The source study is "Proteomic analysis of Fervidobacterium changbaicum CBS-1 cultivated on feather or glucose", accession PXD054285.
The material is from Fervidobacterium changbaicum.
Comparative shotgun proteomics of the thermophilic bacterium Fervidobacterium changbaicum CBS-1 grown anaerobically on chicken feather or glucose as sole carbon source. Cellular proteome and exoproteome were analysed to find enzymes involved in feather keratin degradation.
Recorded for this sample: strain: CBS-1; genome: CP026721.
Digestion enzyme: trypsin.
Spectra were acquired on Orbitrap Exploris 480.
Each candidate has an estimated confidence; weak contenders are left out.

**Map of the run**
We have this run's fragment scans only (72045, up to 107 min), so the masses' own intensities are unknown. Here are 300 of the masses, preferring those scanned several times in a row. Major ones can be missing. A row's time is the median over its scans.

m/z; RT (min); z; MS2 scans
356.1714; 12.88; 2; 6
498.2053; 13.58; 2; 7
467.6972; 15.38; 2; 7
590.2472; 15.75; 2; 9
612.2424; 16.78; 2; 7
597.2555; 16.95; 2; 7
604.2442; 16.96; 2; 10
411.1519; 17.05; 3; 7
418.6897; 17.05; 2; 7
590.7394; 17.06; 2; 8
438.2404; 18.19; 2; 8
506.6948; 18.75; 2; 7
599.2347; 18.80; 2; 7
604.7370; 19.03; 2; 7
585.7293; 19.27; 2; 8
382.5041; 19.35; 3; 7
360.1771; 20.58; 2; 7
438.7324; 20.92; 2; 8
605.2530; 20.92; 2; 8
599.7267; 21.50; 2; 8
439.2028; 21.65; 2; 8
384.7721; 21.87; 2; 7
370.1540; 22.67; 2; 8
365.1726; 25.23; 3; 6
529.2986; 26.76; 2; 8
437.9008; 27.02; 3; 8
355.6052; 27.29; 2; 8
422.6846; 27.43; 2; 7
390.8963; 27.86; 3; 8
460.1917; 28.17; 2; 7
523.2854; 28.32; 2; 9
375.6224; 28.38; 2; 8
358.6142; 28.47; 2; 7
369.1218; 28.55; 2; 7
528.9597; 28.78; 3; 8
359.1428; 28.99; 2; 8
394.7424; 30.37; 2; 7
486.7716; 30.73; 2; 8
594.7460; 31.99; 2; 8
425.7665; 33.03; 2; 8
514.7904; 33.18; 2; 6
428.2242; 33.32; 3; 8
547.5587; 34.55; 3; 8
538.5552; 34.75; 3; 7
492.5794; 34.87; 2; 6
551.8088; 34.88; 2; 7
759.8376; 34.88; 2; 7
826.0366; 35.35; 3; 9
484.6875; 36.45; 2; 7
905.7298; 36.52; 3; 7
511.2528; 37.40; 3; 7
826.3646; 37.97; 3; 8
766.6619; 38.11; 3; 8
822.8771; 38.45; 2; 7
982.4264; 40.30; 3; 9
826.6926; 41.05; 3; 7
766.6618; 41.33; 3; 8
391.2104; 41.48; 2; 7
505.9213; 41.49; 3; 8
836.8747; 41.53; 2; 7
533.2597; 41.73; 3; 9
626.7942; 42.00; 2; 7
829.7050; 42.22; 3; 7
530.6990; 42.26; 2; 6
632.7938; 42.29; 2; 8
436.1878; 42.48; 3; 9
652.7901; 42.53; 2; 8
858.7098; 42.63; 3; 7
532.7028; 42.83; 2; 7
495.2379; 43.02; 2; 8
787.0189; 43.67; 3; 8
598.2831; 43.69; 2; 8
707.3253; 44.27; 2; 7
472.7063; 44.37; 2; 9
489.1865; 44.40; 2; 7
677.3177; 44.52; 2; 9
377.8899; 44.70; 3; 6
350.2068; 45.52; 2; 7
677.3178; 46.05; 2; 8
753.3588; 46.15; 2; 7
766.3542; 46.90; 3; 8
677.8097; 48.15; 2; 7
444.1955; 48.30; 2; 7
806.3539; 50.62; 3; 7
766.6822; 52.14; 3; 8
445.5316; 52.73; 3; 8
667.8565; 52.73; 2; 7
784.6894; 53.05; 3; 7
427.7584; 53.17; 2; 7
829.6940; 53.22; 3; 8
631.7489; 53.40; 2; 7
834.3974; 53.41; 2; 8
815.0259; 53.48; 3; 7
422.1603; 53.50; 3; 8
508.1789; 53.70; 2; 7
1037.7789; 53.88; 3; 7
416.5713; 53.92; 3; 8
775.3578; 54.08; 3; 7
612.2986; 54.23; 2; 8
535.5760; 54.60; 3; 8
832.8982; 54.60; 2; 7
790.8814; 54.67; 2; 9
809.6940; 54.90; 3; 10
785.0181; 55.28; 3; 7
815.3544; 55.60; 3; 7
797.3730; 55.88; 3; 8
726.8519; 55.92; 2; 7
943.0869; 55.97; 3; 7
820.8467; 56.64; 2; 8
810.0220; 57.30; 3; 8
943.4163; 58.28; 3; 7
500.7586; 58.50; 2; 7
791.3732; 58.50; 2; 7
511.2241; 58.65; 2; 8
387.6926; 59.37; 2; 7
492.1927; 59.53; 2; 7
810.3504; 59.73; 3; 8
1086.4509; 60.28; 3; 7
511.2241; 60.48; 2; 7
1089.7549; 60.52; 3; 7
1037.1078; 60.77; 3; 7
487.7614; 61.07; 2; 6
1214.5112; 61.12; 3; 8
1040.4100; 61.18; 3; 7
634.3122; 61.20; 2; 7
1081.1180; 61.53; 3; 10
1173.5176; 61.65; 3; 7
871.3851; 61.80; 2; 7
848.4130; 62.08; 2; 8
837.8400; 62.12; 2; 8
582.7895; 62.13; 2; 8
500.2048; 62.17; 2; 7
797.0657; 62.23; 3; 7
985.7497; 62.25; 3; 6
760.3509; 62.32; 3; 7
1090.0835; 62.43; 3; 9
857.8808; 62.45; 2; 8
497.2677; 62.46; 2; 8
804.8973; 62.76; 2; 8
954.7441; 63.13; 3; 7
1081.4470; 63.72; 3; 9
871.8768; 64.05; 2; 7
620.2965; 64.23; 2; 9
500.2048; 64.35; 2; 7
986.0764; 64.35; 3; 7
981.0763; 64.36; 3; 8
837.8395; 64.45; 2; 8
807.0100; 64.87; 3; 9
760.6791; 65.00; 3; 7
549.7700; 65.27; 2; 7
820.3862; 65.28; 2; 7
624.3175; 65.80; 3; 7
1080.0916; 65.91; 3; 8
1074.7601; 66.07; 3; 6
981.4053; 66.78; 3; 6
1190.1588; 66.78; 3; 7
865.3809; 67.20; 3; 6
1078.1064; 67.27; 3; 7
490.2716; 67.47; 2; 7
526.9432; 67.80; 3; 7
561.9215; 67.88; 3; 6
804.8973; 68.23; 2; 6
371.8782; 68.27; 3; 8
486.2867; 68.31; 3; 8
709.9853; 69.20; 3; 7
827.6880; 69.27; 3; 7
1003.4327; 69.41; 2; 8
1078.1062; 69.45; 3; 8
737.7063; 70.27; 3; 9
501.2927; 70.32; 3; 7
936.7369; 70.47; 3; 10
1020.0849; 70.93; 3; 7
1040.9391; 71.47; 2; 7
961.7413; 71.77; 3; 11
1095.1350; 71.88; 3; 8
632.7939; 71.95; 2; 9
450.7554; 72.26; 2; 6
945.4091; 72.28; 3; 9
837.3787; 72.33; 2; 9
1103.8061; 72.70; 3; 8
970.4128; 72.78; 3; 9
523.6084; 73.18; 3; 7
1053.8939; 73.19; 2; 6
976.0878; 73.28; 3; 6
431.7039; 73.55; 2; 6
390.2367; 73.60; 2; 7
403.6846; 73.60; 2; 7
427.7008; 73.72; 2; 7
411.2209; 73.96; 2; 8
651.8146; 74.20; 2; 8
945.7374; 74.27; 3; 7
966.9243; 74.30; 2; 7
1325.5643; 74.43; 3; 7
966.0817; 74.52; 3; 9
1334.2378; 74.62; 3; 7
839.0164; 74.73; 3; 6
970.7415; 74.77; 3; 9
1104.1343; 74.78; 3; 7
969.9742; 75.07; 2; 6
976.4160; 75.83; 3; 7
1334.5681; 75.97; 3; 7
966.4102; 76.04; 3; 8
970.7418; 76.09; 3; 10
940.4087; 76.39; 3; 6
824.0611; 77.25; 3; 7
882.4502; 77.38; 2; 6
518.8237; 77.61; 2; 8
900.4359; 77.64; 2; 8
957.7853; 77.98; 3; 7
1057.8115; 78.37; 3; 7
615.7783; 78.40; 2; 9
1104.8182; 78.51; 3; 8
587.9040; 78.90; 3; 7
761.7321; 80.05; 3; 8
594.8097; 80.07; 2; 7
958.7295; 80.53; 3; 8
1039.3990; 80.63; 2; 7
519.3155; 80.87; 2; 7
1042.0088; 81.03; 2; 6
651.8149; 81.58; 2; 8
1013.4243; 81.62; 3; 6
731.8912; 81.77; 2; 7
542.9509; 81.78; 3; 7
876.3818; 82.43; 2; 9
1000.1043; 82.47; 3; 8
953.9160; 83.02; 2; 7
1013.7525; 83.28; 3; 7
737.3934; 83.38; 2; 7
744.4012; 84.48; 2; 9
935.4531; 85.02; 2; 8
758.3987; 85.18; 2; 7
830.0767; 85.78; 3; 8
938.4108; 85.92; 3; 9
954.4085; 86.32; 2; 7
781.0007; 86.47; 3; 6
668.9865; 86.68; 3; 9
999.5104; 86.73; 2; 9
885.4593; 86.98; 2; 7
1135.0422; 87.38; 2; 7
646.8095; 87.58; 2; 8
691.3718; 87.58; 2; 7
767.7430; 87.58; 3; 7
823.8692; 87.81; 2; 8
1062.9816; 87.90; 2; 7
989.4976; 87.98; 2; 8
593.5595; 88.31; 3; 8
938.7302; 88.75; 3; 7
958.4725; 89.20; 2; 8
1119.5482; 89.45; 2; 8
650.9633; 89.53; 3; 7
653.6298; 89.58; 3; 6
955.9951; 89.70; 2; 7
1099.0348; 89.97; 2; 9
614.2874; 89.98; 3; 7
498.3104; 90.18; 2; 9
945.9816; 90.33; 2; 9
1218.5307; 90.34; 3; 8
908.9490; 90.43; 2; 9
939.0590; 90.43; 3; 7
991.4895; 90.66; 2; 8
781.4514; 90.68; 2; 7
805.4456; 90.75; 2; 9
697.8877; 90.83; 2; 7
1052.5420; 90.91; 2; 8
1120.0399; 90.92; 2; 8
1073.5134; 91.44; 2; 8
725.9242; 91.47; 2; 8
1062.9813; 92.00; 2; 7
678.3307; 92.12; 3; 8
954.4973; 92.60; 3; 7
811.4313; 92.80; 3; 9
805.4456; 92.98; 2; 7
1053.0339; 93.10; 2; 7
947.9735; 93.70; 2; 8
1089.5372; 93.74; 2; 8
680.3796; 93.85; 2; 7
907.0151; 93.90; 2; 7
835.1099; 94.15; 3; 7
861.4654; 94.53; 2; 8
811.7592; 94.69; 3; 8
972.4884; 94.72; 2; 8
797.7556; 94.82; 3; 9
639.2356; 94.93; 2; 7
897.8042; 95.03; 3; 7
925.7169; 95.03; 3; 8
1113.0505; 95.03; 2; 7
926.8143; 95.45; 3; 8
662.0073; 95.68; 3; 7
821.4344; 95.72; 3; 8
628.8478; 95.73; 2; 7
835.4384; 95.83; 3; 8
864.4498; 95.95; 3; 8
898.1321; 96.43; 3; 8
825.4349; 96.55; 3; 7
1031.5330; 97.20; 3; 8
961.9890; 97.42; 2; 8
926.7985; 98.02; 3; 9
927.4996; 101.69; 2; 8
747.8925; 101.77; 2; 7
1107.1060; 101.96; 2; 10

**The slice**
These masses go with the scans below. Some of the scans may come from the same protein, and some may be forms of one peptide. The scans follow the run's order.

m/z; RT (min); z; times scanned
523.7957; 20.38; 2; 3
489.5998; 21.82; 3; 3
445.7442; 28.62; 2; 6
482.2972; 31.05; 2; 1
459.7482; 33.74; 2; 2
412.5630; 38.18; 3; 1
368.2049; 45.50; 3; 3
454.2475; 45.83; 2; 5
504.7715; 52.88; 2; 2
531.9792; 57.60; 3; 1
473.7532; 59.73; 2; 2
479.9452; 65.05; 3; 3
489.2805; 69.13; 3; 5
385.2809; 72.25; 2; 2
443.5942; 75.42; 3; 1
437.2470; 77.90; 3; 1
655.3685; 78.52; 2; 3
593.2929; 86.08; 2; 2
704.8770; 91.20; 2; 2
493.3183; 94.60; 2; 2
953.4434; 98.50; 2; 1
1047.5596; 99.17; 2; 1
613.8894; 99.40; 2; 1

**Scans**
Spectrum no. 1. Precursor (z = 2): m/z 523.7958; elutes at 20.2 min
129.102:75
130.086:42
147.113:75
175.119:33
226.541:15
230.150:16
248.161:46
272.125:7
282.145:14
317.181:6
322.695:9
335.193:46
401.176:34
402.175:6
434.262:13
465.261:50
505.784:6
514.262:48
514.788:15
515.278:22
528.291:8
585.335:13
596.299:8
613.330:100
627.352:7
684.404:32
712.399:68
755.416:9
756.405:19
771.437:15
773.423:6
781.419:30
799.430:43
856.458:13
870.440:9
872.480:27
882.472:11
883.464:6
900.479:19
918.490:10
Top hit: REDLVVSTK
ID confidence: confident
Peak labels: 613.330 is b5; 129.102 is y1-18; 147.113 is y1; 712.399 is b6; 514.262 is b4; 335.193 is y3; 248.161 is y2; 799.430 is b7; 130.086 is y1-17; 401.176 is b3; 684.404 is a6; 781.419 is b7-18; 872.480 is y8-18; 515.278 is p-17^2+; 900.479 is b8; 230.150 is y2-18; 771.437 is a7; 514.788 is p-18^2+; 585.335 is a5; 434.262 is y4; 882.472 is b8-18; 596.299 is b5-17; 317.181 is y3-18

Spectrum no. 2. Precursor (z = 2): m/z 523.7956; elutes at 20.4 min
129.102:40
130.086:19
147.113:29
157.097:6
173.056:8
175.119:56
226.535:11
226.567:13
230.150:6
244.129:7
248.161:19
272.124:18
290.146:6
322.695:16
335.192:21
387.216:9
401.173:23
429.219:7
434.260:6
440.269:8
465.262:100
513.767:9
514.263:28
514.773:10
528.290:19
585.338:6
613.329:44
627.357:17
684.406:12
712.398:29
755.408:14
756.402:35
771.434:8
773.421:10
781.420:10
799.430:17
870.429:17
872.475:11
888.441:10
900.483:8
The same precursor as scan 1 and at about the same time. Recurring here: that scan's b5, b6, b7, b8, y1, y2, y3 and y4.
Top hit: REDLVVSTK
ID confidence: confident
Peak labels: 613.329 is b5; 129.102 is y1-18; 147.113 is y1; 712.398 is b6; 514.263 is b4; 335.192 is y3; 248.161 is y2; 130.086 is y1-17; 799.430 is b7; 684.406 is a6; 872.475 is y8-18; 781.420 is b7-18; 771.434 is a7; 900.483 is b8; 434.260 is y4; 230.150 is y2-18; 585.338 is a5
Looks chimeric with: DGVEVVRDR [z=2] - 173.056 is b2; 175.119 is y1; 272.124 is b3; 290.146 is y2; 755.408 is b7; 773.421 is y6; 870.429 is b8

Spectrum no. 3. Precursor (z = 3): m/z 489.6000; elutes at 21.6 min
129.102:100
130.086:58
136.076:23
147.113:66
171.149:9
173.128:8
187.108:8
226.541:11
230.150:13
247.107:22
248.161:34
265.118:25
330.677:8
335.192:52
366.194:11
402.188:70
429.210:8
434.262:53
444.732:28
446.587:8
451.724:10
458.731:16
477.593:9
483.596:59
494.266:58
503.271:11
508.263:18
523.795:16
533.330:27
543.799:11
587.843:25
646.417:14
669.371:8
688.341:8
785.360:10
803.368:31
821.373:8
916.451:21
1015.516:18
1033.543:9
Compared with scan 1, this peptide measures about 420.20 Da heavier. Recurring here: that scan's y1, y2, y3 and y4. Moved by the same mass: that scan's b3 to 821.373 (b6 here), b5 to 1033.543 (b8 here).
Top hit: EYKREDLVVSTK
ID confidence: confident
Peak labels: 129.102 is y1-18; 402.188 is b6-18^2+; 147.113 is y1; 483.596 is p-18^3+; 130.086 is y1-17; 434.262 is y4; 335.192 is y3; 248.161 is y2; 803.368 is b6-18; 533.330 is y5; 587.843 is y10^2+; 265.118 is a2; 136.076 is imm Y; 916.451 is b7-18; 1015.516 is b8-18; 508.263 is b8-18^2+; 458.731 is b7-18^2+; 523.795 is y9^2+; 646.417 is y6; 230.150 is y2-18; 1033.543 is b8; 688.341 is b5-18; 821.373 is b6; 669.371 is y11^2+; 446.587 is y11^3+; 187.108 is int. VS

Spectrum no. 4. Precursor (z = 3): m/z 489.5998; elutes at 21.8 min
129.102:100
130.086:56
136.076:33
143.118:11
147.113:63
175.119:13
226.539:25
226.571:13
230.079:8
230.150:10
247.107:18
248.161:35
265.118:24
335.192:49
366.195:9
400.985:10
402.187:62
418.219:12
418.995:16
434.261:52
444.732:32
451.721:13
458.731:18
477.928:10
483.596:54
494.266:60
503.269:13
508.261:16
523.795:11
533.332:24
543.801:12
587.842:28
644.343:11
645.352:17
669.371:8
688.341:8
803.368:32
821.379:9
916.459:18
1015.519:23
Same precursor as scan 3 and at about the same time. The peaks in common include that scan's y1, y2, y3, y4, y5, y9^2+, y10^2+ and y11^2+.
Top hit: EYKREDLVVSTK
ID confidence: confident
Peak labels: 129.102 is y1-18; 147.113 is y1; 402.187 is b6-18^2+; 130.086 is y1-17; 483.596 is p-18^3+; 434.261 is y4; 335.192 is y3; 248.161 is y2; 136.076 is imm Y; 803.368 is b6-18; 587.842 is y10^2+; 265.118 is a2; 533.332 is y5; 1015.519 is b8-18; 916.459 is b7-18; 458.731 is b7-18^2+; 508.261 is b8-18^2+; 523.795 is y9^2+; 230.150 is y2-18; 821.379 is b6; 669.371 is y11^2+; 688.341 is b5-18

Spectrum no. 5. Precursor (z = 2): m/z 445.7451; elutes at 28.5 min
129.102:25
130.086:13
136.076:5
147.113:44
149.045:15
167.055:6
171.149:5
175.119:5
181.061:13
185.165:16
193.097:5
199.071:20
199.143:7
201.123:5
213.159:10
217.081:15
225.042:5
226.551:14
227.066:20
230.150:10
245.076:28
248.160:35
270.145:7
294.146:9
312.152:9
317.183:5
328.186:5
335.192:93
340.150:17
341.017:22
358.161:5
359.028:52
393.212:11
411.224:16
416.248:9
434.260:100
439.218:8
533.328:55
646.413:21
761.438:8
Against scan 2, the neutral mass is about 156.10 Da lighter. The peaks in common include scan 2's y1, y2, y3 and y4. Moved by the same mass: that scan's b4 to 358.161 (b3 here).
Top hit: EDLVVSTK
ID confidence: confident
Peak labels: 434.260 is y4; 335.192 is y3; 533.328 is y5; 147.113 is y1; 248.160 is y2; 245.076 is b2; 129.102 is y1-18; 646.413 is y6; 227.066 is b2-18; 340.150 is b3-18; 185.165 is int. LV-28; 217.081 is a2; 130.086 is y1-17; 213.159 is int. LV; 230.150 is y2-18; 416.248 is y4-18; 439.218 is b4-18; 761.438 is y7; 199.143 is int. VV; 358.161 is b3; 171.149 is int. VV-28; 328.186 is int. DLV; 317.183 is y3-18

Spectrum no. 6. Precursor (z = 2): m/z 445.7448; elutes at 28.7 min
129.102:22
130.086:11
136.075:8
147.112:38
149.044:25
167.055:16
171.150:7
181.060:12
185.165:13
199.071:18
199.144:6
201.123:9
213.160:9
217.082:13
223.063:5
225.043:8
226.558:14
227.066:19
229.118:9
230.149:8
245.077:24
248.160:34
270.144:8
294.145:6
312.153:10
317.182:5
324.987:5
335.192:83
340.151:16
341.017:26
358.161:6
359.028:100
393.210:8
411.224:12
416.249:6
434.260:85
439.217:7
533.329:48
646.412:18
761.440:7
Same precursor as scan 5 and at about the same time. The peaks in common include that scan's b3, y1, y2, y3, y4, y5, y6 and y7.
Top hit: EDLVVSTK
ID confidence: confident
Peak labels: 434.260 is y4; 335.192 is y3; 533.329 is y5; 147.112 is y1; 248.160 is y2; 245.077 is b2; 129.102 is y1-18; 227.066 is b2-18; 646.412 is y6; 340.151 is b3-18; 185.165 is int. LV-28; 217.082 is a2; 130.086 is y1-17; 213.160 is int. LV; 201.123 is int. DL-28; 229.118 is int. DL; 230.149 is y2-18; 761.440 is y7; 439.217 is b4-18; 171.150 is int. VV-28; 416.249 is y4-18; 199.144 is int. VV; 358.161 is b3; 317.182 is y3-18

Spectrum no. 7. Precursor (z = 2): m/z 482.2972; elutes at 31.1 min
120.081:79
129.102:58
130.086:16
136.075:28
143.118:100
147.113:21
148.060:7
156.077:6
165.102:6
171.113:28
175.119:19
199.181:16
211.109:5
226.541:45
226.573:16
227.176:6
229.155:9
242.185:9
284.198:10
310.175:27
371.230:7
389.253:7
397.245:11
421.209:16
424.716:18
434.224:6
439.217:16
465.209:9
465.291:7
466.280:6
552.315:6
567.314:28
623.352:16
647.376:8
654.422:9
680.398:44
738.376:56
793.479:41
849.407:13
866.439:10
Top hit: GIILKEYK
ID confidence: confident
Peak labels: 143.118 is a2; 129.102 is y1-18; 680.398 is y5; 793.479 is y6; 567.314 is y4; 171.113 is b2; 136.075 is imm Y; 310.175 is y2; 147.113 is y1; 439.217 is y3; 421.209 is y3-18; 130.086 is y1-17; 199.181 is int. II-28; 397.245 is y6^2+; 284.198 is b3; 242.185 is int. LK; 654.422 is b6; 371.230 is int. LKE; 227.176 is int. II

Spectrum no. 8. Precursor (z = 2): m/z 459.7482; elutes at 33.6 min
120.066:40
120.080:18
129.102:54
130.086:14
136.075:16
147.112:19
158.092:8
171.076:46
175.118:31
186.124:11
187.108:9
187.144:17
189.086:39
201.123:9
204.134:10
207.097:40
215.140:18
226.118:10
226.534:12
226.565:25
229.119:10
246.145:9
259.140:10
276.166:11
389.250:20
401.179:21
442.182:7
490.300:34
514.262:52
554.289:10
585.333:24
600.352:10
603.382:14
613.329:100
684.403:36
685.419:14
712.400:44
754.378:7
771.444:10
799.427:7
Against scan 2, this peptide measures about 128.09 Da lighter. Shared peaks include scan 2's b4, b5, b6 and b7. Shifted by that mass: that scan's y2 to 120.066 (y1 here), y3 to 207.097 (y2 here).
Top hit: REDLVVST
ID confidence: confident
Peak labels: 613.329 is b5; 514.262 is b4; 712.400 is b6; 207.097 is y2; 120.066 is y1; 189.086 is y2-18; 684.403 is a6; 585.333 is a5; 401.179 is b3; 799.427 is b7

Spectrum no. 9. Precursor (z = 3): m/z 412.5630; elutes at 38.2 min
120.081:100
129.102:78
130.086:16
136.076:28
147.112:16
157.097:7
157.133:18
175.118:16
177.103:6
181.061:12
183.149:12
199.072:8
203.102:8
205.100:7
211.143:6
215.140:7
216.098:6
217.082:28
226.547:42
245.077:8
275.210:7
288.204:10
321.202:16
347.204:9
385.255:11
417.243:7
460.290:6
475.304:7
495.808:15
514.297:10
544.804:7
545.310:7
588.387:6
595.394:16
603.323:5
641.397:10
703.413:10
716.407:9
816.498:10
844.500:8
Top hit: FGSQLDLKATR
ID confidence: confident
Peak labels: 120.081 is imm F; 175.118 is y1; 816.498 is y7; 703.413 is y6; 347.204 is y3; 205.100 is b2; 475.304 is y4; 545.310 is y10^2+ 13C; 544.804 is y10^2+; 177.103 is a2; 588.387 is y5

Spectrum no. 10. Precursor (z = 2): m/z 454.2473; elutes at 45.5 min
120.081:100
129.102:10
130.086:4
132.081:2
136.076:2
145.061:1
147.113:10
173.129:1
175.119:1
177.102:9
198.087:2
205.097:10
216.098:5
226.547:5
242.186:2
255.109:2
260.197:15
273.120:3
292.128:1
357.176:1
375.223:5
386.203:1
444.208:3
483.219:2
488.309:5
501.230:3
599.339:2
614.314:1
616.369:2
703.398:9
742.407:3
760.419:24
Against scan 9, this peptide measures about 328.19 Da lighter. Recurring here: scan 9's b2. Moved by the same mass: scan 9's y4 to 147.113 (y1 here), y5 to 260.197 (y2 here), y6 to 375.223 (y3 here), y7 to 488.309 (y4 here).
Top hit: FGSQLDLK
ID confidence: confident
Peak labels: 120.081 is imm F; 760.419 is y7; 260.197 is y2; 205.097 is b2; 147.113 is y1; 129.102 is y1-18; 177.102 is a2; 703.398 is y6; 375.223 is y3; 216.098 is int. SQ; 488.309 is y4; 130.086 is y1-17; 273.120 is int. GSQ; 742.407 is y7-18; 444.208 is int. SQLD; 599.339 is y5-17; 255.109 is int. GSQ-18; 198.087 is int. SQ-18; 242.186 is y2-18; 616.369 is y5; 145.061 is int. GS; 357.176 is int. QLD; 292.128 is b3; 386.203 is int. GSQL

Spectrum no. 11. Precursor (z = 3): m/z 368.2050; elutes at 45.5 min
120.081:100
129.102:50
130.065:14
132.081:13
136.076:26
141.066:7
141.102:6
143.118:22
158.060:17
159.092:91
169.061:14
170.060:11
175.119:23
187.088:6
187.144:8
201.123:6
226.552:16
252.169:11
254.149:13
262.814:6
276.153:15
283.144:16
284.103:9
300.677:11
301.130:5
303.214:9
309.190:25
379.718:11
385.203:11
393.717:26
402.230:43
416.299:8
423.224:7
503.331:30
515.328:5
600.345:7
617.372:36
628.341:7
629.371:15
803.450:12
Top hit: EGIWNSLKR
ID confidence: confident
Peak labels: 159.092 is imm W; 402.230 is y6^2+; 617.372 is y5; 503.331 is y4; 393.717 is y6-17^2+; 309.190 is y5^2+; 175.119 is y1; 169.061 is b2-18; 803.450 is y6; 300.677 is y5-17^2+; 252.169 is y4^2+; 303.214 is y2; 416.299 is y3; 600.345 is y5-17; 201.123 is int. SL; 301.130 is int. WN

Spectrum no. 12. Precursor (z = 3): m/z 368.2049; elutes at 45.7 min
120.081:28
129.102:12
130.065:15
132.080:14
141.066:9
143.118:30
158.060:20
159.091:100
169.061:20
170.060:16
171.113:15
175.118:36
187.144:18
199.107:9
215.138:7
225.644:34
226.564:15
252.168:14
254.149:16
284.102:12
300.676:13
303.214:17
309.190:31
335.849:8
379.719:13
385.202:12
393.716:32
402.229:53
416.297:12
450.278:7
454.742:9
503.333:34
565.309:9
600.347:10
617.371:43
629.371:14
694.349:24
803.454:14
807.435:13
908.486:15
The same precursor as scan 11 and at about the same time. The peaks in common include scan 11's y2, y3, y4, y4^2+, y5, y5^2+, y6 and y6^2+.
Top hit: EGIWNSLKR
ID confidence: confident
Peak labels: 159.091 is imm W; 402.229 is y6^2+; 617.371 is y5; 175.118 is y1; 503.333 is y4; 393.716 is y6-17^2+; 309.190 is y5^2+; 143.118 is int. GI-28; 169.061 is b2-18; 303.214 is y2; 171.113 is int. GI; 803.454 is y6; 252.168 is y4^2+; 300.676 is y5-17^2+; 416.297 is y3; 600.347 is y5-17

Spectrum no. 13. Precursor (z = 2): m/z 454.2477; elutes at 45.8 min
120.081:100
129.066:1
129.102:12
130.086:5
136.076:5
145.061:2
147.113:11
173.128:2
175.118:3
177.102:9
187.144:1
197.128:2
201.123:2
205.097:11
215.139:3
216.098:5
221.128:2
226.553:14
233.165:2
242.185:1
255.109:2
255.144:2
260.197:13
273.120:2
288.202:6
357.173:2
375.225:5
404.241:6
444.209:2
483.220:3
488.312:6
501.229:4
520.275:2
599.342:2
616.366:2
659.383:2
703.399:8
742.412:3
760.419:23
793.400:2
Same precursor as scan 10 and at about the same time. The peaks in common include scan 10's b2, y1, y2, y3, y4, y5, y6 and y7.
Top hit: FGSQLDLK
ID confidence: confident
Peak labels: 120.081 is imm F; 760.419 is y7; 260.197 is y2; 129.102 is y1-18; 147.113 is y1; 205.097 is b2; 177.102 is a2; 703.399 is y6; 488.312 is y4; 375.225 is y3; 216.098 is int. SQ; 130.086 is y1-17; 742.412 is y7-18; 273.120 is int. GSQ; 255.109 is int. GSQ-18; 599.342 is y5-17; 444.209 is int. SQLD; 145.061 is int. GS; 616.366 is y5; 242.185 is y2-18

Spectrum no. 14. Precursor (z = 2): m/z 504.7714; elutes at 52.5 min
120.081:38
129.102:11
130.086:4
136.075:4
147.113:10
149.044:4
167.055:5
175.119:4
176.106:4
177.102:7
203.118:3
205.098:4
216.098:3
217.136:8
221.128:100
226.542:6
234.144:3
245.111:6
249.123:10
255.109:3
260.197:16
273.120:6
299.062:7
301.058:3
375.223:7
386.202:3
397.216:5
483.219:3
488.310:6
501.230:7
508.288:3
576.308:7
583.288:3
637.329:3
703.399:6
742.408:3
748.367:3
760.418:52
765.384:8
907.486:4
Compared with scan 13, this peptide measures about 101.05 Da heavier. The peaks in common include scan 13's y1, y2, y3, y4, y6 and y7.
Top hit: TFGSQLDLK
ID confidence: confident
Peak labels: 221.128 is a2; 760.418 is y7; 120.081 is imm F; 260.197 is y2; 129.102 is y1-18; 147.113 is y1; 249.123 is b2; 375.223 is y3; 177.102 is int. FG-28; 488.310 is y4; 273.120 is int. GSQ; 703.399 is y6; 205.098 is int. FG; 130.086 is y1-17; 907.486 is y8; 216.098 is int. SQ; 386.202 is int. GSQL; 742.408 is y7-18; 255.109 is int. GSQ-18

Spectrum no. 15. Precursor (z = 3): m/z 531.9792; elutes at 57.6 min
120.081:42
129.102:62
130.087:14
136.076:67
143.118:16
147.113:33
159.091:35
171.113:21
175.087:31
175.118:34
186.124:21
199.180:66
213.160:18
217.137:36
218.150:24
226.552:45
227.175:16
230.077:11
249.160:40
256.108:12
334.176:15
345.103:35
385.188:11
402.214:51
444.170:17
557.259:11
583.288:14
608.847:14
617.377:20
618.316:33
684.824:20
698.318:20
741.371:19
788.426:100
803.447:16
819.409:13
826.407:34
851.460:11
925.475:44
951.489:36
Compared with scan 11, this peptide measures about 491.32 Da heavier. Shared peaks include scan 11's y1, y5 and y6.
Top hit: KHLLEGIWNSLKR
ID confidence: probable
Peak labels: 159.091 is imm W; 175.118 is y1; 617.377 is y5; 803.447 is y6

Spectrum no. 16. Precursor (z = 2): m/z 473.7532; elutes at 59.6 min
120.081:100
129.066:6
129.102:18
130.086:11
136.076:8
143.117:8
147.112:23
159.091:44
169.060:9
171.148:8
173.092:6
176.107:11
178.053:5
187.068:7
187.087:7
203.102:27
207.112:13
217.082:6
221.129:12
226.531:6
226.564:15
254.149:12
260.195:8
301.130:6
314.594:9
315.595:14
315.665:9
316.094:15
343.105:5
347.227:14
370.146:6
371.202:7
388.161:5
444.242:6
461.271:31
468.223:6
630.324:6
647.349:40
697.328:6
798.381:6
Compared with scan 12, this peptide measures about 156.10 Da lighter. Moved by the same mass: scan 12's y2 to 147.112 (y1 here), y3 to 260.195 (y2 here), y4 to 347.227 (y3 here), y5 to 461.271 (y4 here), y6 to 647.349 (y5 here).
Top hit: EGIWNSLK
ID confidence: confident
Peak labels: 159.091 is imm W; 647.349 is y5; 461.271 is y4; 147.112 is y1; 129.102 is y1-18; 347.227 is y3; 130.086 is y1-17; 315.665 is y5-17^2+; 169.060 is b2-18; 260.195 is y2; 187.068 is b2; 444.242 is y4-17; 468.223 is b4-18; 630.324 is y5-17; 388.161 is int. WNS

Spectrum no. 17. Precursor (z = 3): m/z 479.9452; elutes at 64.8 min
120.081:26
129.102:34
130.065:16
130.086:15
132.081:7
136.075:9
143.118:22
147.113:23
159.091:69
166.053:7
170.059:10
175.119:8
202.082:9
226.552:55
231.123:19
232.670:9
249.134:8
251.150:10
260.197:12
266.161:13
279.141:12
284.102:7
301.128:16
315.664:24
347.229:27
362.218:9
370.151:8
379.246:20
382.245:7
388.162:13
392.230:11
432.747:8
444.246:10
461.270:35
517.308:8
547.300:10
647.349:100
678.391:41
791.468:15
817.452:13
Compared with scan 16, this peptide measures about 491.32 Da heavier. The peaks in common include that scan's y1, y2, y3, y4 and y5. Moved by the same mass: scan 16's b2 to 678.391 (b6 here).
Top hit: KHLLEGIWNSLK
ID confidence: confident
Peak labels: 647.349 is y5; 159.091 is imm W; 678.391 is b6; 461.270 is y4; 129.102 is y1-18; 347.229 is y3; 315.664 is y5-17^2+; 147.113 is y1; 379.246 is b3; 301.128 is int. WN; 130.086 is y1-17; 791.468 is b7; 388.162 is int. WNS; 817.452 is y7; 266.161 is b2; 260.197 is y2; 251.150 is int. HL; 444.246 is y4-17; 362.218 is b3-17; 202.082 is int. NS; 370.151 is int. WNS-18; 249.134 is b2-17

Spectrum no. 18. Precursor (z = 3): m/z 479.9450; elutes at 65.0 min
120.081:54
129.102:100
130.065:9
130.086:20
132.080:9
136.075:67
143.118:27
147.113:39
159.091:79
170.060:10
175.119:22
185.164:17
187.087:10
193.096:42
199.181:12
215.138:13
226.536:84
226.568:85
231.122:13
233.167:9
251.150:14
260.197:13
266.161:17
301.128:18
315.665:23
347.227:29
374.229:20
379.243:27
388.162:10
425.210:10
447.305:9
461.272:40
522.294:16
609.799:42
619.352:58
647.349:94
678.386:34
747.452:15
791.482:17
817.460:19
Same precursor as scan 17 and at about the same time. Recurring here: scan 17's b6, b7, y1, y2, y3, y4, y5 and y7.
Top hit: KHLLEGIWNSLK
ID confidence: confident
Peak labels: 129.102 is y1-18; 647.349 is y5; 159.091 is imm W; 461.272 is y4; 147.113 is y1; 678.386 is b6; 347.227 is y3; 379.243 is b3; 315.665 is y5-17^2+; 130.086 is y1-17; 817.460 is y7; 266.161 is b2; 791.482 is b7; 260.197 is y2; 388.162 is int. WNS

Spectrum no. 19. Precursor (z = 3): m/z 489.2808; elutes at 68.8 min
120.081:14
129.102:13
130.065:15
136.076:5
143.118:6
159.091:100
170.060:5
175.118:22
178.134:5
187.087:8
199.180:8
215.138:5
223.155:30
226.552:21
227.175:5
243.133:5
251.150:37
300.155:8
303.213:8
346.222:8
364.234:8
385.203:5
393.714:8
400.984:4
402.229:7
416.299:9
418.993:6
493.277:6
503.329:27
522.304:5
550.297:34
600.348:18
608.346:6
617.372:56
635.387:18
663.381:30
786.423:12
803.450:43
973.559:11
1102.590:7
Against scan 15, this peptide measures about 128.10 Da lighter. Recurring here: that scan's y1, y5 and y6.
Top hit: HLLEGIWNSLKR
ID confidence: confident
Peak labels: 159.091 is imm W; 617.372 is y5; 803.450 is y6; 251.150 is b2; 550.297 is b5; 223.155 is a2; 663.381 is b6; 503.329 is y4; 175.118 is y1; 635.387 is a6; 600.348 is y5-17; 786.423 is y6-17; 973.559 is y8; 416.299 is y3; 199.180 is int. LL-28; 364.234 is b3; 303.213 is y2; 346.222 is b3-18; 393.714 is y6-17^2+; 300.155 is int. LEG; 402.229 is y6^2+; 1102.590 is y9; 608.346 is y10^2+; 493.277 is b4; 522.304 is a5; 227.175 is int. LL; 215.138 is int. LE-28; 243.133 is int. LE

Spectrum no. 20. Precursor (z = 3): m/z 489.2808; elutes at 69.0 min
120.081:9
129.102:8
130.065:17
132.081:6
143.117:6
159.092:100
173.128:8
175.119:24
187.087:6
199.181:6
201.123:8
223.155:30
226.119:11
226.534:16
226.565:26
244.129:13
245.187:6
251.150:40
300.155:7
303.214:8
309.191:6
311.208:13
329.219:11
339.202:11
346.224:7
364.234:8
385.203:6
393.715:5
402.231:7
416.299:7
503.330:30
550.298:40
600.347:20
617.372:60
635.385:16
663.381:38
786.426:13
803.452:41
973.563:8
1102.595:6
The same precursor as scan 19 and at about the same time. Shared peaks include that scan's y2, y3, y4, y5, y6, y6^2+, y8 and y9.
Top hit: HLLEGIWNSLKR
ID confidence: confident
Peak labels: 159.092 is imm W; 617.372 is y5; 803.452 is y6; 251.150 is b2; 550.298 is b5; 663.381 is b6; 223.155 is a2; 503.330 is y4; 175.119 is y1; 600.347 is y5-17; 635.385 is a6; 786.426 is y6-17; 311.208 is int. SLK-18; 329.219 is int. SLK; 303.214 is y2; 201.123 is int. SL; 173.128 is int. SL-28; 973.563 is y8; 364.234 is b3; 346.224 is b3-18; 416.299 is y3; 300.155 is int. LEG; 402.231 is y6^2+; 309.191 is y5^2+; 1102.595 is y9; 393.715 is y6-17^2+

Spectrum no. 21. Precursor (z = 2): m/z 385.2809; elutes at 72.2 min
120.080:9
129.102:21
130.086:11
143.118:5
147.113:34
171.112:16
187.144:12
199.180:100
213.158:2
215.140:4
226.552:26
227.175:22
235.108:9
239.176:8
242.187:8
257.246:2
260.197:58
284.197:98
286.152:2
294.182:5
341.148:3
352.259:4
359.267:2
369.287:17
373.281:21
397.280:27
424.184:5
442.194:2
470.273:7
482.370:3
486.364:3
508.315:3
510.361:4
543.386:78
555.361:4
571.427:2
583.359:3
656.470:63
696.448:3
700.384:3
Top hit: ILGIILK
ID confidence: confident
Peak labels: 199.180 is a2; 284.197 is b3; 543.386 is y5; 656.470 is y6; 260.197 is y2; 147.113 is y1; 397.280 is b4; 227.175 is b2; 373.281 is y3; 129.102 is y1-18; 369.287 is a4; 171.112 is int. LG; 130.086 is y1-17; 242.187 is y2-18; 143.118 is int. LG-28; 510.361 is b5; 482.370 is a5; 486.364 is y4

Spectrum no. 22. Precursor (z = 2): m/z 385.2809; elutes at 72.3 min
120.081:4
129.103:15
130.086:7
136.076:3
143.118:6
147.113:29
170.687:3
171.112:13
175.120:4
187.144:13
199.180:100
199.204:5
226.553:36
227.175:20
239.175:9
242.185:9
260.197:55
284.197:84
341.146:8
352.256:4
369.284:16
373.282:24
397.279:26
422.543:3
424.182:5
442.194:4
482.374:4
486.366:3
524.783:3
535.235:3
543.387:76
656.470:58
The same precursor as scan 21 and at about the same time. The peaks in common include scan 21's b3, b4, y1, y2, y3, y4, y5 and y6.
Top hit: ILGIILK
ID confidence: confident
Peak labels: 199.180 is a2; 284.197 is b3; 543.387 is y5; 656.470 is y6; 260.197 is y2; 147.113 is y1; 397.279 is b4; 373.282 is y3; 227.175 is b2; 369.284 is a4; 129.103 is y1-18; 171.112 is int. LG; 242.185 is y2-18; 130.086 is y1-17; 143.118 is int. LG-28; 486.366 is y4

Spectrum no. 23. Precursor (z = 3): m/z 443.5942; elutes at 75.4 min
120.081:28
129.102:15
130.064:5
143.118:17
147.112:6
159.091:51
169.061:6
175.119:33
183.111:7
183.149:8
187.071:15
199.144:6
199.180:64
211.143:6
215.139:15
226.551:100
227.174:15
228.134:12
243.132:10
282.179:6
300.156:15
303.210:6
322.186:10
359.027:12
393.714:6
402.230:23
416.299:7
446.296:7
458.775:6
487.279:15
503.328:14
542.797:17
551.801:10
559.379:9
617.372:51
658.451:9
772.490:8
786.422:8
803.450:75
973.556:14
Relative to scan 19, this peptide measures about 137.06 Da lighter. The peaks in common include scan 19's y1, y2, y3, y4, y5, y6, y6^2+ and y8. Shifted by that mass: that scan's b3 to 227.174 (b2 here).
Top hit: LLEGIWNSLKR
ID confidence: confident
Peak labels: 803.450 is y6; 199.180 is a2; 159.091 is imm W; 617.372 is y5; 175.119 is y1; 402.230 is y6^2+; 542.797 is y9-18^2+; 187.071 is int. EG; 487.279 is y8^2+; 300.156 is int. LEG; 215.139 is int. LE-28; 227.174 is b2; 973.556 is y8; 503.328 is y4; 243.132 is int. LE; 551.801 is y9^2+; 786.422 is y6-17; 416.299 is y3; 303.210 is y2; 169.061 is int. EG-18; 458.775 is y7^2+; 393.714 is y6-17^2+

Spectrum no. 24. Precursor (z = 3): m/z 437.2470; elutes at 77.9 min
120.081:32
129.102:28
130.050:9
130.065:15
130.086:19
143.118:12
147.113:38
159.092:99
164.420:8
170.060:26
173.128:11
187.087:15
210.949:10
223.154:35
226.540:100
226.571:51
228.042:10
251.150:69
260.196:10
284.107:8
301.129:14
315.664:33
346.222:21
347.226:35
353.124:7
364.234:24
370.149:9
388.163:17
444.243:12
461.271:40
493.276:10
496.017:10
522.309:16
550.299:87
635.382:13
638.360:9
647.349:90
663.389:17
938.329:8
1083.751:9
Compared with scan 18, the neutral mass is about 128.09 Da lighter. Shared peaks include that scan's y1, y2, y3, y4 and y5. Moved by the same mass: scan 18's b3 to 251.150 (b2 here), b6 to 550.299 (b5 here), b7 to 663.389 (b6 here).
Top hit: HLLEGIWNSLK
ID confidence: confident
Peak labels: 159.092 is imm W; 647.349 is y5; 550.299 is b5; 251.150 is b2; 461.271 is y4; 147.113 is y1; 223.154 is a2; 347.226 is y3; 315.664 is y5-17^2+; 129.102 is y1-18; 364.234 is b3; 346.222 is b3-18; 130.086 is y1-17; 663.389 is b6; 388.163 is int. WNS; 301.129 is int. WN; 444.243 is y4-17; 493.276 is b4; 260.196 is y2; 370.149 is int. WNS-18

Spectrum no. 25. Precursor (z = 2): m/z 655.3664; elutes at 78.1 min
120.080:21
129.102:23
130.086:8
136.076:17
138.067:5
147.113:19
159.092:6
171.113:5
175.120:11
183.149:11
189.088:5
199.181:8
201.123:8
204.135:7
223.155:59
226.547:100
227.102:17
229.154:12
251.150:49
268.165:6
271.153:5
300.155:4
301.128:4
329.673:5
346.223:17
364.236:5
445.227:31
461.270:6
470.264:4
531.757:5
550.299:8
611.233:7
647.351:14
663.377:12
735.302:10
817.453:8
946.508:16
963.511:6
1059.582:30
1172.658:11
Same neutral mass as scan 24, at another charge and at about the same time. Recurring here: that scan's b2, b3, b5, b6, y1, y4 and y5.
Top hit: HLLEGIWNSLK
ID confidence: confident
Peak labels: 223.155 is a2; 251.150 is b2; 1059.582 is y9; 129.102 is y1-18; 147.113 is y1; 346.223 is b3-18; 946.508 is y8; 647.351 is y5; 663.377 is b6; 1172.658 is y10; 201.123 is int. SL; 130.086 is y1-17; 817.453 is y7; 550.299 is b5; 461.270 is y4; 159.092 is imm W; 963.511 is b8; 171.113 is int. GI; 364.236 is b3; 300.155 is int. LEG; 301.128 is int. WN

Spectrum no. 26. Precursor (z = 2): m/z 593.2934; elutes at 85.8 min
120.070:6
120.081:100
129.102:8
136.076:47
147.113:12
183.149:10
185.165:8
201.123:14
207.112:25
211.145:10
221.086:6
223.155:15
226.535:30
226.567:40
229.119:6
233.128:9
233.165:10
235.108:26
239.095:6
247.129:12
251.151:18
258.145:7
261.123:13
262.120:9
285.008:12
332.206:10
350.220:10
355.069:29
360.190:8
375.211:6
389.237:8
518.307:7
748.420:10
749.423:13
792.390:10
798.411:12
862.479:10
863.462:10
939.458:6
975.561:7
Top hit: YAVSSGINFID
ID confidence: possible
Peak labels: 120.081 is imm F; 136.076 is imm Y; 235.108 is b2; 207.112 is a2; 247.129 is y2; 792.390 is b8; 258.145 is int. AVS; 229.119 is y2-18; 939.458 is b9

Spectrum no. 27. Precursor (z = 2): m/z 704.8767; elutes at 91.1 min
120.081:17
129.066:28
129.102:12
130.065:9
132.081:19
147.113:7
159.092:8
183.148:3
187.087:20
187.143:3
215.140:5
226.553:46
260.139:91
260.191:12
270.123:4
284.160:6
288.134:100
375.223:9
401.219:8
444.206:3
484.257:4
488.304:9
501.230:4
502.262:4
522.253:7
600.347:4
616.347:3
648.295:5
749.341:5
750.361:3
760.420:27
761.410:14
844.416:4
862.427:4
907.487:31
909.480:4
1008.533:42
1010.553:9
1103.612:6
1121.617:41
Compared with scan 14, the neutral mass is about 400.21 Da heavier. Recurring here: scan 14's y1, y3, y4, y7 and y8.
Top hit: TWLTFGSQLDLK
ID confidence: confident
Peak labels: 288.134 is b2; 260.139 is a2; 1008.533 is y9; 1121.617 is y10; 907.487 is y8; 760.420 is y7; 120.081 is imm F; 129.102 is y1-18; 375.223 is y3; 488.304 is y4; 401.219 is b3; 159.092 is imm W; 147.113 is y1; 1103.612 is y10-18; 215.140 is int. LT; 502.262 is b4; 270.123 is b2-18; 484.257 is b4-18; 187.143 is int. LT-28; 444.206 is int. SQLD

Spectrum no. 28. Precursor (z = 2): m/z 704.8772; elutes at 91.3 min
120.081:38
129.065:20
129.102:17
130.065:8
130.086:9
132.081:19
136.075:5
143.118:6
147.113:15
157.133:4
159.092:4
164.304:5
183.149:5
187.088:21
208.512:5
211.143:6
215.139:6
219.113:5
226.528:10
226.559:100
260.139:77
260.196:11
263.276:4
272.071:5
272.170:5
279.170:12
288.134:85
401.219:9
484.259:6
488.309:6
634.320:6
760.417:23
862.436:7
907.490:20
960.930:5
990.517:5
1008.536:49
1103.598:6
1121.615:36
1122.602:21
Same precursor as scan 27 and at about the same time. Shared peaks include scan 27's b2, b3, y1, y4, y7, y8, y9 and y10.
Top hit: TWLTFGSQLDLK
ID confidence: confident
Peak labels: 288.134 is b2; 260.139 is a2; 1008.536 is y9; 120.081 is imm F; 1121.615 is y10; 760.417 is y7; 907.490 is y8; 129.102 is y1-18; 147.113 is y1; 260.196 is y2; 401.219 is b3; 130.086 is y1-17; 488.309 is y4; 1103.598 is y10-18; 215.139 is int. LT; 484.259 is b4-18; 990.517 is y9-18; 159.092 is imm W

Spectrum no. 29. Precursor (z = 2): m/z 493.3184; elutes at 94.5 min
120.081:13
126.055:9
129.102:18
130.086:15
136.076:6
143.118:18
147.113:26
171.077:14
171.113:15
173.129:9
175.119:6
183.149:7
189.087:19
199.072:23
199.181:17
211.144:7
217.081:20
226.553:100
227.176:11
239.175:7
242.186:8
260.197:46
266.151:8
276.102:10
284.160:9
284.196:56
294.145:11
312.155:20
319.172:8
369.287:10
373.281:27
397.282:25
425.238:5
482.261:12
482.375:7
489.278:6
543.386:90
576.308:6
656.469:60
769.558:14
Relative to scan 21, this peptide measures about 216.08 Da heavier. Shared peaks include that scan's y1, y2, y3, y5 and y6.
Top hit: ESILGIILK
ID confidence: confident
Peak labels: 543.386 is y5; 656.469 is y6; 284.196 is int. ILG; 260.197 is y2; 373.281 is y3; 147.113 is y1; 397.282 is int. ILGI; 199.072 is b2-18; 312.155 is b3-18; 217.081 is b2; 189.087 is a2; 129.102 is y1-18; 143.118 is int. LG-28; 199.181 is int. IL-28; 171.113 is int. LG; 130.086 is y1-17; 769.558 is y7; 482.261 is b5-18; 227.176 is int. IL; 242.186 is y2-18; 425.238 is b4-18

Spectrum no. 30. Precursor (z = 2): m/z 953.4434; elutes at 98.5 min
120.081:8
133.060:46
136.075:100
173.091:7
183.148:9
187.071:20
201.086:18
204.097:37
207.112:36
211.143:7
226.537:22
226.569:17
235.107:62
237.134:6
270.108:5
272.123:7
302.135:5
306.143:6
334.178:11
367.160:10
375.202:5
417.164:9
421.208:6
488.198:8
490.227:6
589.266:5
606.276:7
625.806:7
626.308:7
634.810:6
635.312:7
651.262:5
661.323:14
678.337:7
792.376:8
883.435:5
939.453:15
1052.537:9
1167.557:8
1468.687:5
Top hit: YAVSSGINFIDTAEAYAN
ID confidence: confident
Peak labels: 136.075 is imm Y; 235.107 is b2; 133.060 is y1; 204.097 is y2; 207.112 is a2; 187.071 is y2-17; 201.086 is int. AE; 939.453 is b9; 334.178 is b3; 367.160 is y3; 1052.537 is b10; 120.081 is imm F; 1167.557 is b11; 792.376 is b8; 678.337 is b7; 173.091 is int. TA; 272.123 is int. AEA; 306.143 is int. AYA; 490.227 is b5-18; 421.208 is b4; 302.135 is int. TAE; 1468.687 is b14; 375.202 is int. INF

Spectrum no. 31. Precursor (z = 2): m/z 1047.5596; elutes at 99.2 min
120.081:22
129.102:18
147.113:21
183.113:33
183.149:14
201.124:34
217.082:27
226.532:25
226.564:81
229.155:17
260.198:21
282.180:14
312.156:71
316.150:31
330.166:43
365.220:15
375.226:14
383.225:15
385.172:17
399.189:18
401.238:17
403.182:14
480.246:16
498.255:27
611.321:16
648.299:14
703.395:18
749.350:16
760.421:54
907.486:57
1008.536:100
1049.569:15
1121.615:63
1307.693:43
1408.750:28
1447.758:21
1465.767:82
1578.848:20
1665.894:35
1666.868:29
Relative to scan 28, this peptide measures about 685.36 Da heavier. Recurring here: scan 28's y1, y2, y7, y8, y9 and y10.
Top hit: ISEVSLGTWLTFGSQLDLK
ID confidence: confident
Peak labels: 1008.536 is y9; 1465.767 is y13; 312.156 is b3-18; 1121.615 is y10; 907.486 is y8; 760.421 is y7; 330.166 is b3; 1307.693 is y11; 1665.894 is y15; 201.124 is b2; 183.113 is b2-18; 316.150 is int. SEV; 1408.750 is y12; 498.255 is b5-18; 217.082 is int. SE; 120.081 is imm F; 260.198 is y2; 147.113 is y1; 1447.758 is y13-18; 1578.848 is y14; 703.395 is y6; 129.102 is y1-18; 403.182 is int. SEVS; 375.226 is y3

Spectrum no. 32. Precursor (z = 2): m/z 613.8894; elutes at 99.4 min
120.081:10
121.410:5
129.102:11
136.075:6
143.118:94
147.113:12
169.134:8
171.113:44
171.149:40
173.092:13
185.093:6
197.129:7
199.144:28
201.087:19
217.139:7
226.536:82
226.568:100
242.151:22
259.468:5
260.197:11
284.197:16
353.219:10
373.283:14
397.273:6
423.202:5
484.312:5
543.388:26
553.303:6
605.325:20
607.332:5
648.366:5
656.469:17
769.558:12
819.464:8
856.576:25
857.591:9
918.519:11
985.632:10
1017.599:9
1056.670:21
Relative to scan 29, this peptide measures about 241.14 Da heavier. Recurring here: scan 29's y1, y2, y3, y5, y6 and y7.
Top hit: GIAESILGIILK
ID confidence: confident
Peak labels: 143.118 is a2; 171.113 is b2; 543.388 is y5; 856.576 is y8; 242.151 is b3; 1056.670 is y10; 201.087 is int. AE; 656.469 is y6; 284.197 is int. ILG; 373.283 is y3; 173.092 is int. AE-28; 147.113 is y1; 769.558 is y7; 129.102 is y1-18; 260.197 is y2; 985.632 is y9; 553.303 is b6-18; 484.312 is y9-18^2+

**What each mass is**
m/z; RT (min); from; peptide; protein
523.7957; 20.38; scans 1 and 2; REDLVVSTK; Aldo/keto reductase (A0ABX5QQV1)
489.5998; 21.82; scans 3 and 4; EYKREDLVVSTK; Aldo/keto reductase (A0ABX5QQV1)
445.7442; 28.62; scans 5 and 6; EDLVVSTK; Aldo/keto reductase (A0ABX5QQV1)
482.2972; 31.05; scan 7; GIILKEYK; Aldo/keto reductase (A0ABX5QQV1)
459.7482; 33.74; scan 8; REDLVVST; Aldo/keto reductase (A0ABX5QQV1)
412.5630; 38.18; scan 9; FGSQLDLKATR; Aldo/keto reductase (A0ABX5QQV1)
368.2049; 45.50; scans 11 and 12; EGIWNSLKR; Aldo/keto reductase (A0ABX5QQV1)
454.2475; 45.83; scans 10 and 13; FGSQLDLK; Aldo/keto reductase (A0ABX5QQV1)
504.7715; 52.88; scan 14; TFGSQLDLK; Aldo/keto reductase (A0ABX5QQV1)
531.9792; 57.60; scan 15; KHLLEGIWNSLKR; Aldo/keto reductase (A0ABX5QQV1)
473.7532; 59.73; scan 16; EGIWNSLK; Aldo/keto reductase (A0ABX5QQV1)
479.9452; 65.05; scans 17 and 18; KHLLEGIWNSLK; Aldo/keto reductase (A0ABX5QQV1)
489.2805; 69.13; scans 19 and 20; HLLEGIWNSLKR; Aldo/keto reductase (A0ABX5QQV1)
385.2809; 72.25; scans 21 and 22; ILGIILK; Aldo/keto reductase (A0ABX5QQV1)
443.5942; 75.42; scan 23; LLEGIWNSLKR; Aldo/keto reductase (A0ABX5QQV1)
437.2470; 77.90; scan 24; HLLEGIWNSLK; Aldo/keto reductase (A0ABX5QQV1)
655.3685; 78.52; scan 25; HLLEGIWNSLK; Aldo/keto reductase (A0ABX5QQV1)
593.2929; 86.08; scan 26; YAVSSGINFID (uncertain); Aldo/keto reductase (A0ABX5QQV1), if the peptide is right
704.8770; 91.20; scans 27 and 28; TWLTFGSQLDLK; Aldo/keto reductase (A0ABX5QQV1)
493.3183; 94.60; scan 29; ESILGIILK; Aldo/keto reductase (A0ABX5QQV1)
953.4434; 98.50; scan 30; YAVSSGINFIDTAEAYAN; Aldo/keto reductase (A0ABX5QQV1)
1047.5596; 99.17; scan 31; ISEVSLGTWLTFGSQLDLK; Aldo/keto reductase (A0ABX5QQV1)
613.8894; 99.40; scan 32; GIAESILGIILK; Aldo/keto reductase (A0ABX5QQV1)

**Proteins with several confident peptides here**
- Scans 1, 2, 3, 4, 5, 6, 7, 8, 9, 10, 11, 12, 13, 14, 15, 16, 17, 18, 19, 20, 21, 22, 23, 24, 25, 27, 28, 29, 30, 31 and 32: 21 peptides of Aldo/keto reductase (CBS1_02535, A0ABX5QQV1). These scans cover residues 13-34, 39-80 and 96-108 of its 317 residues. Scan 26 may belong here too.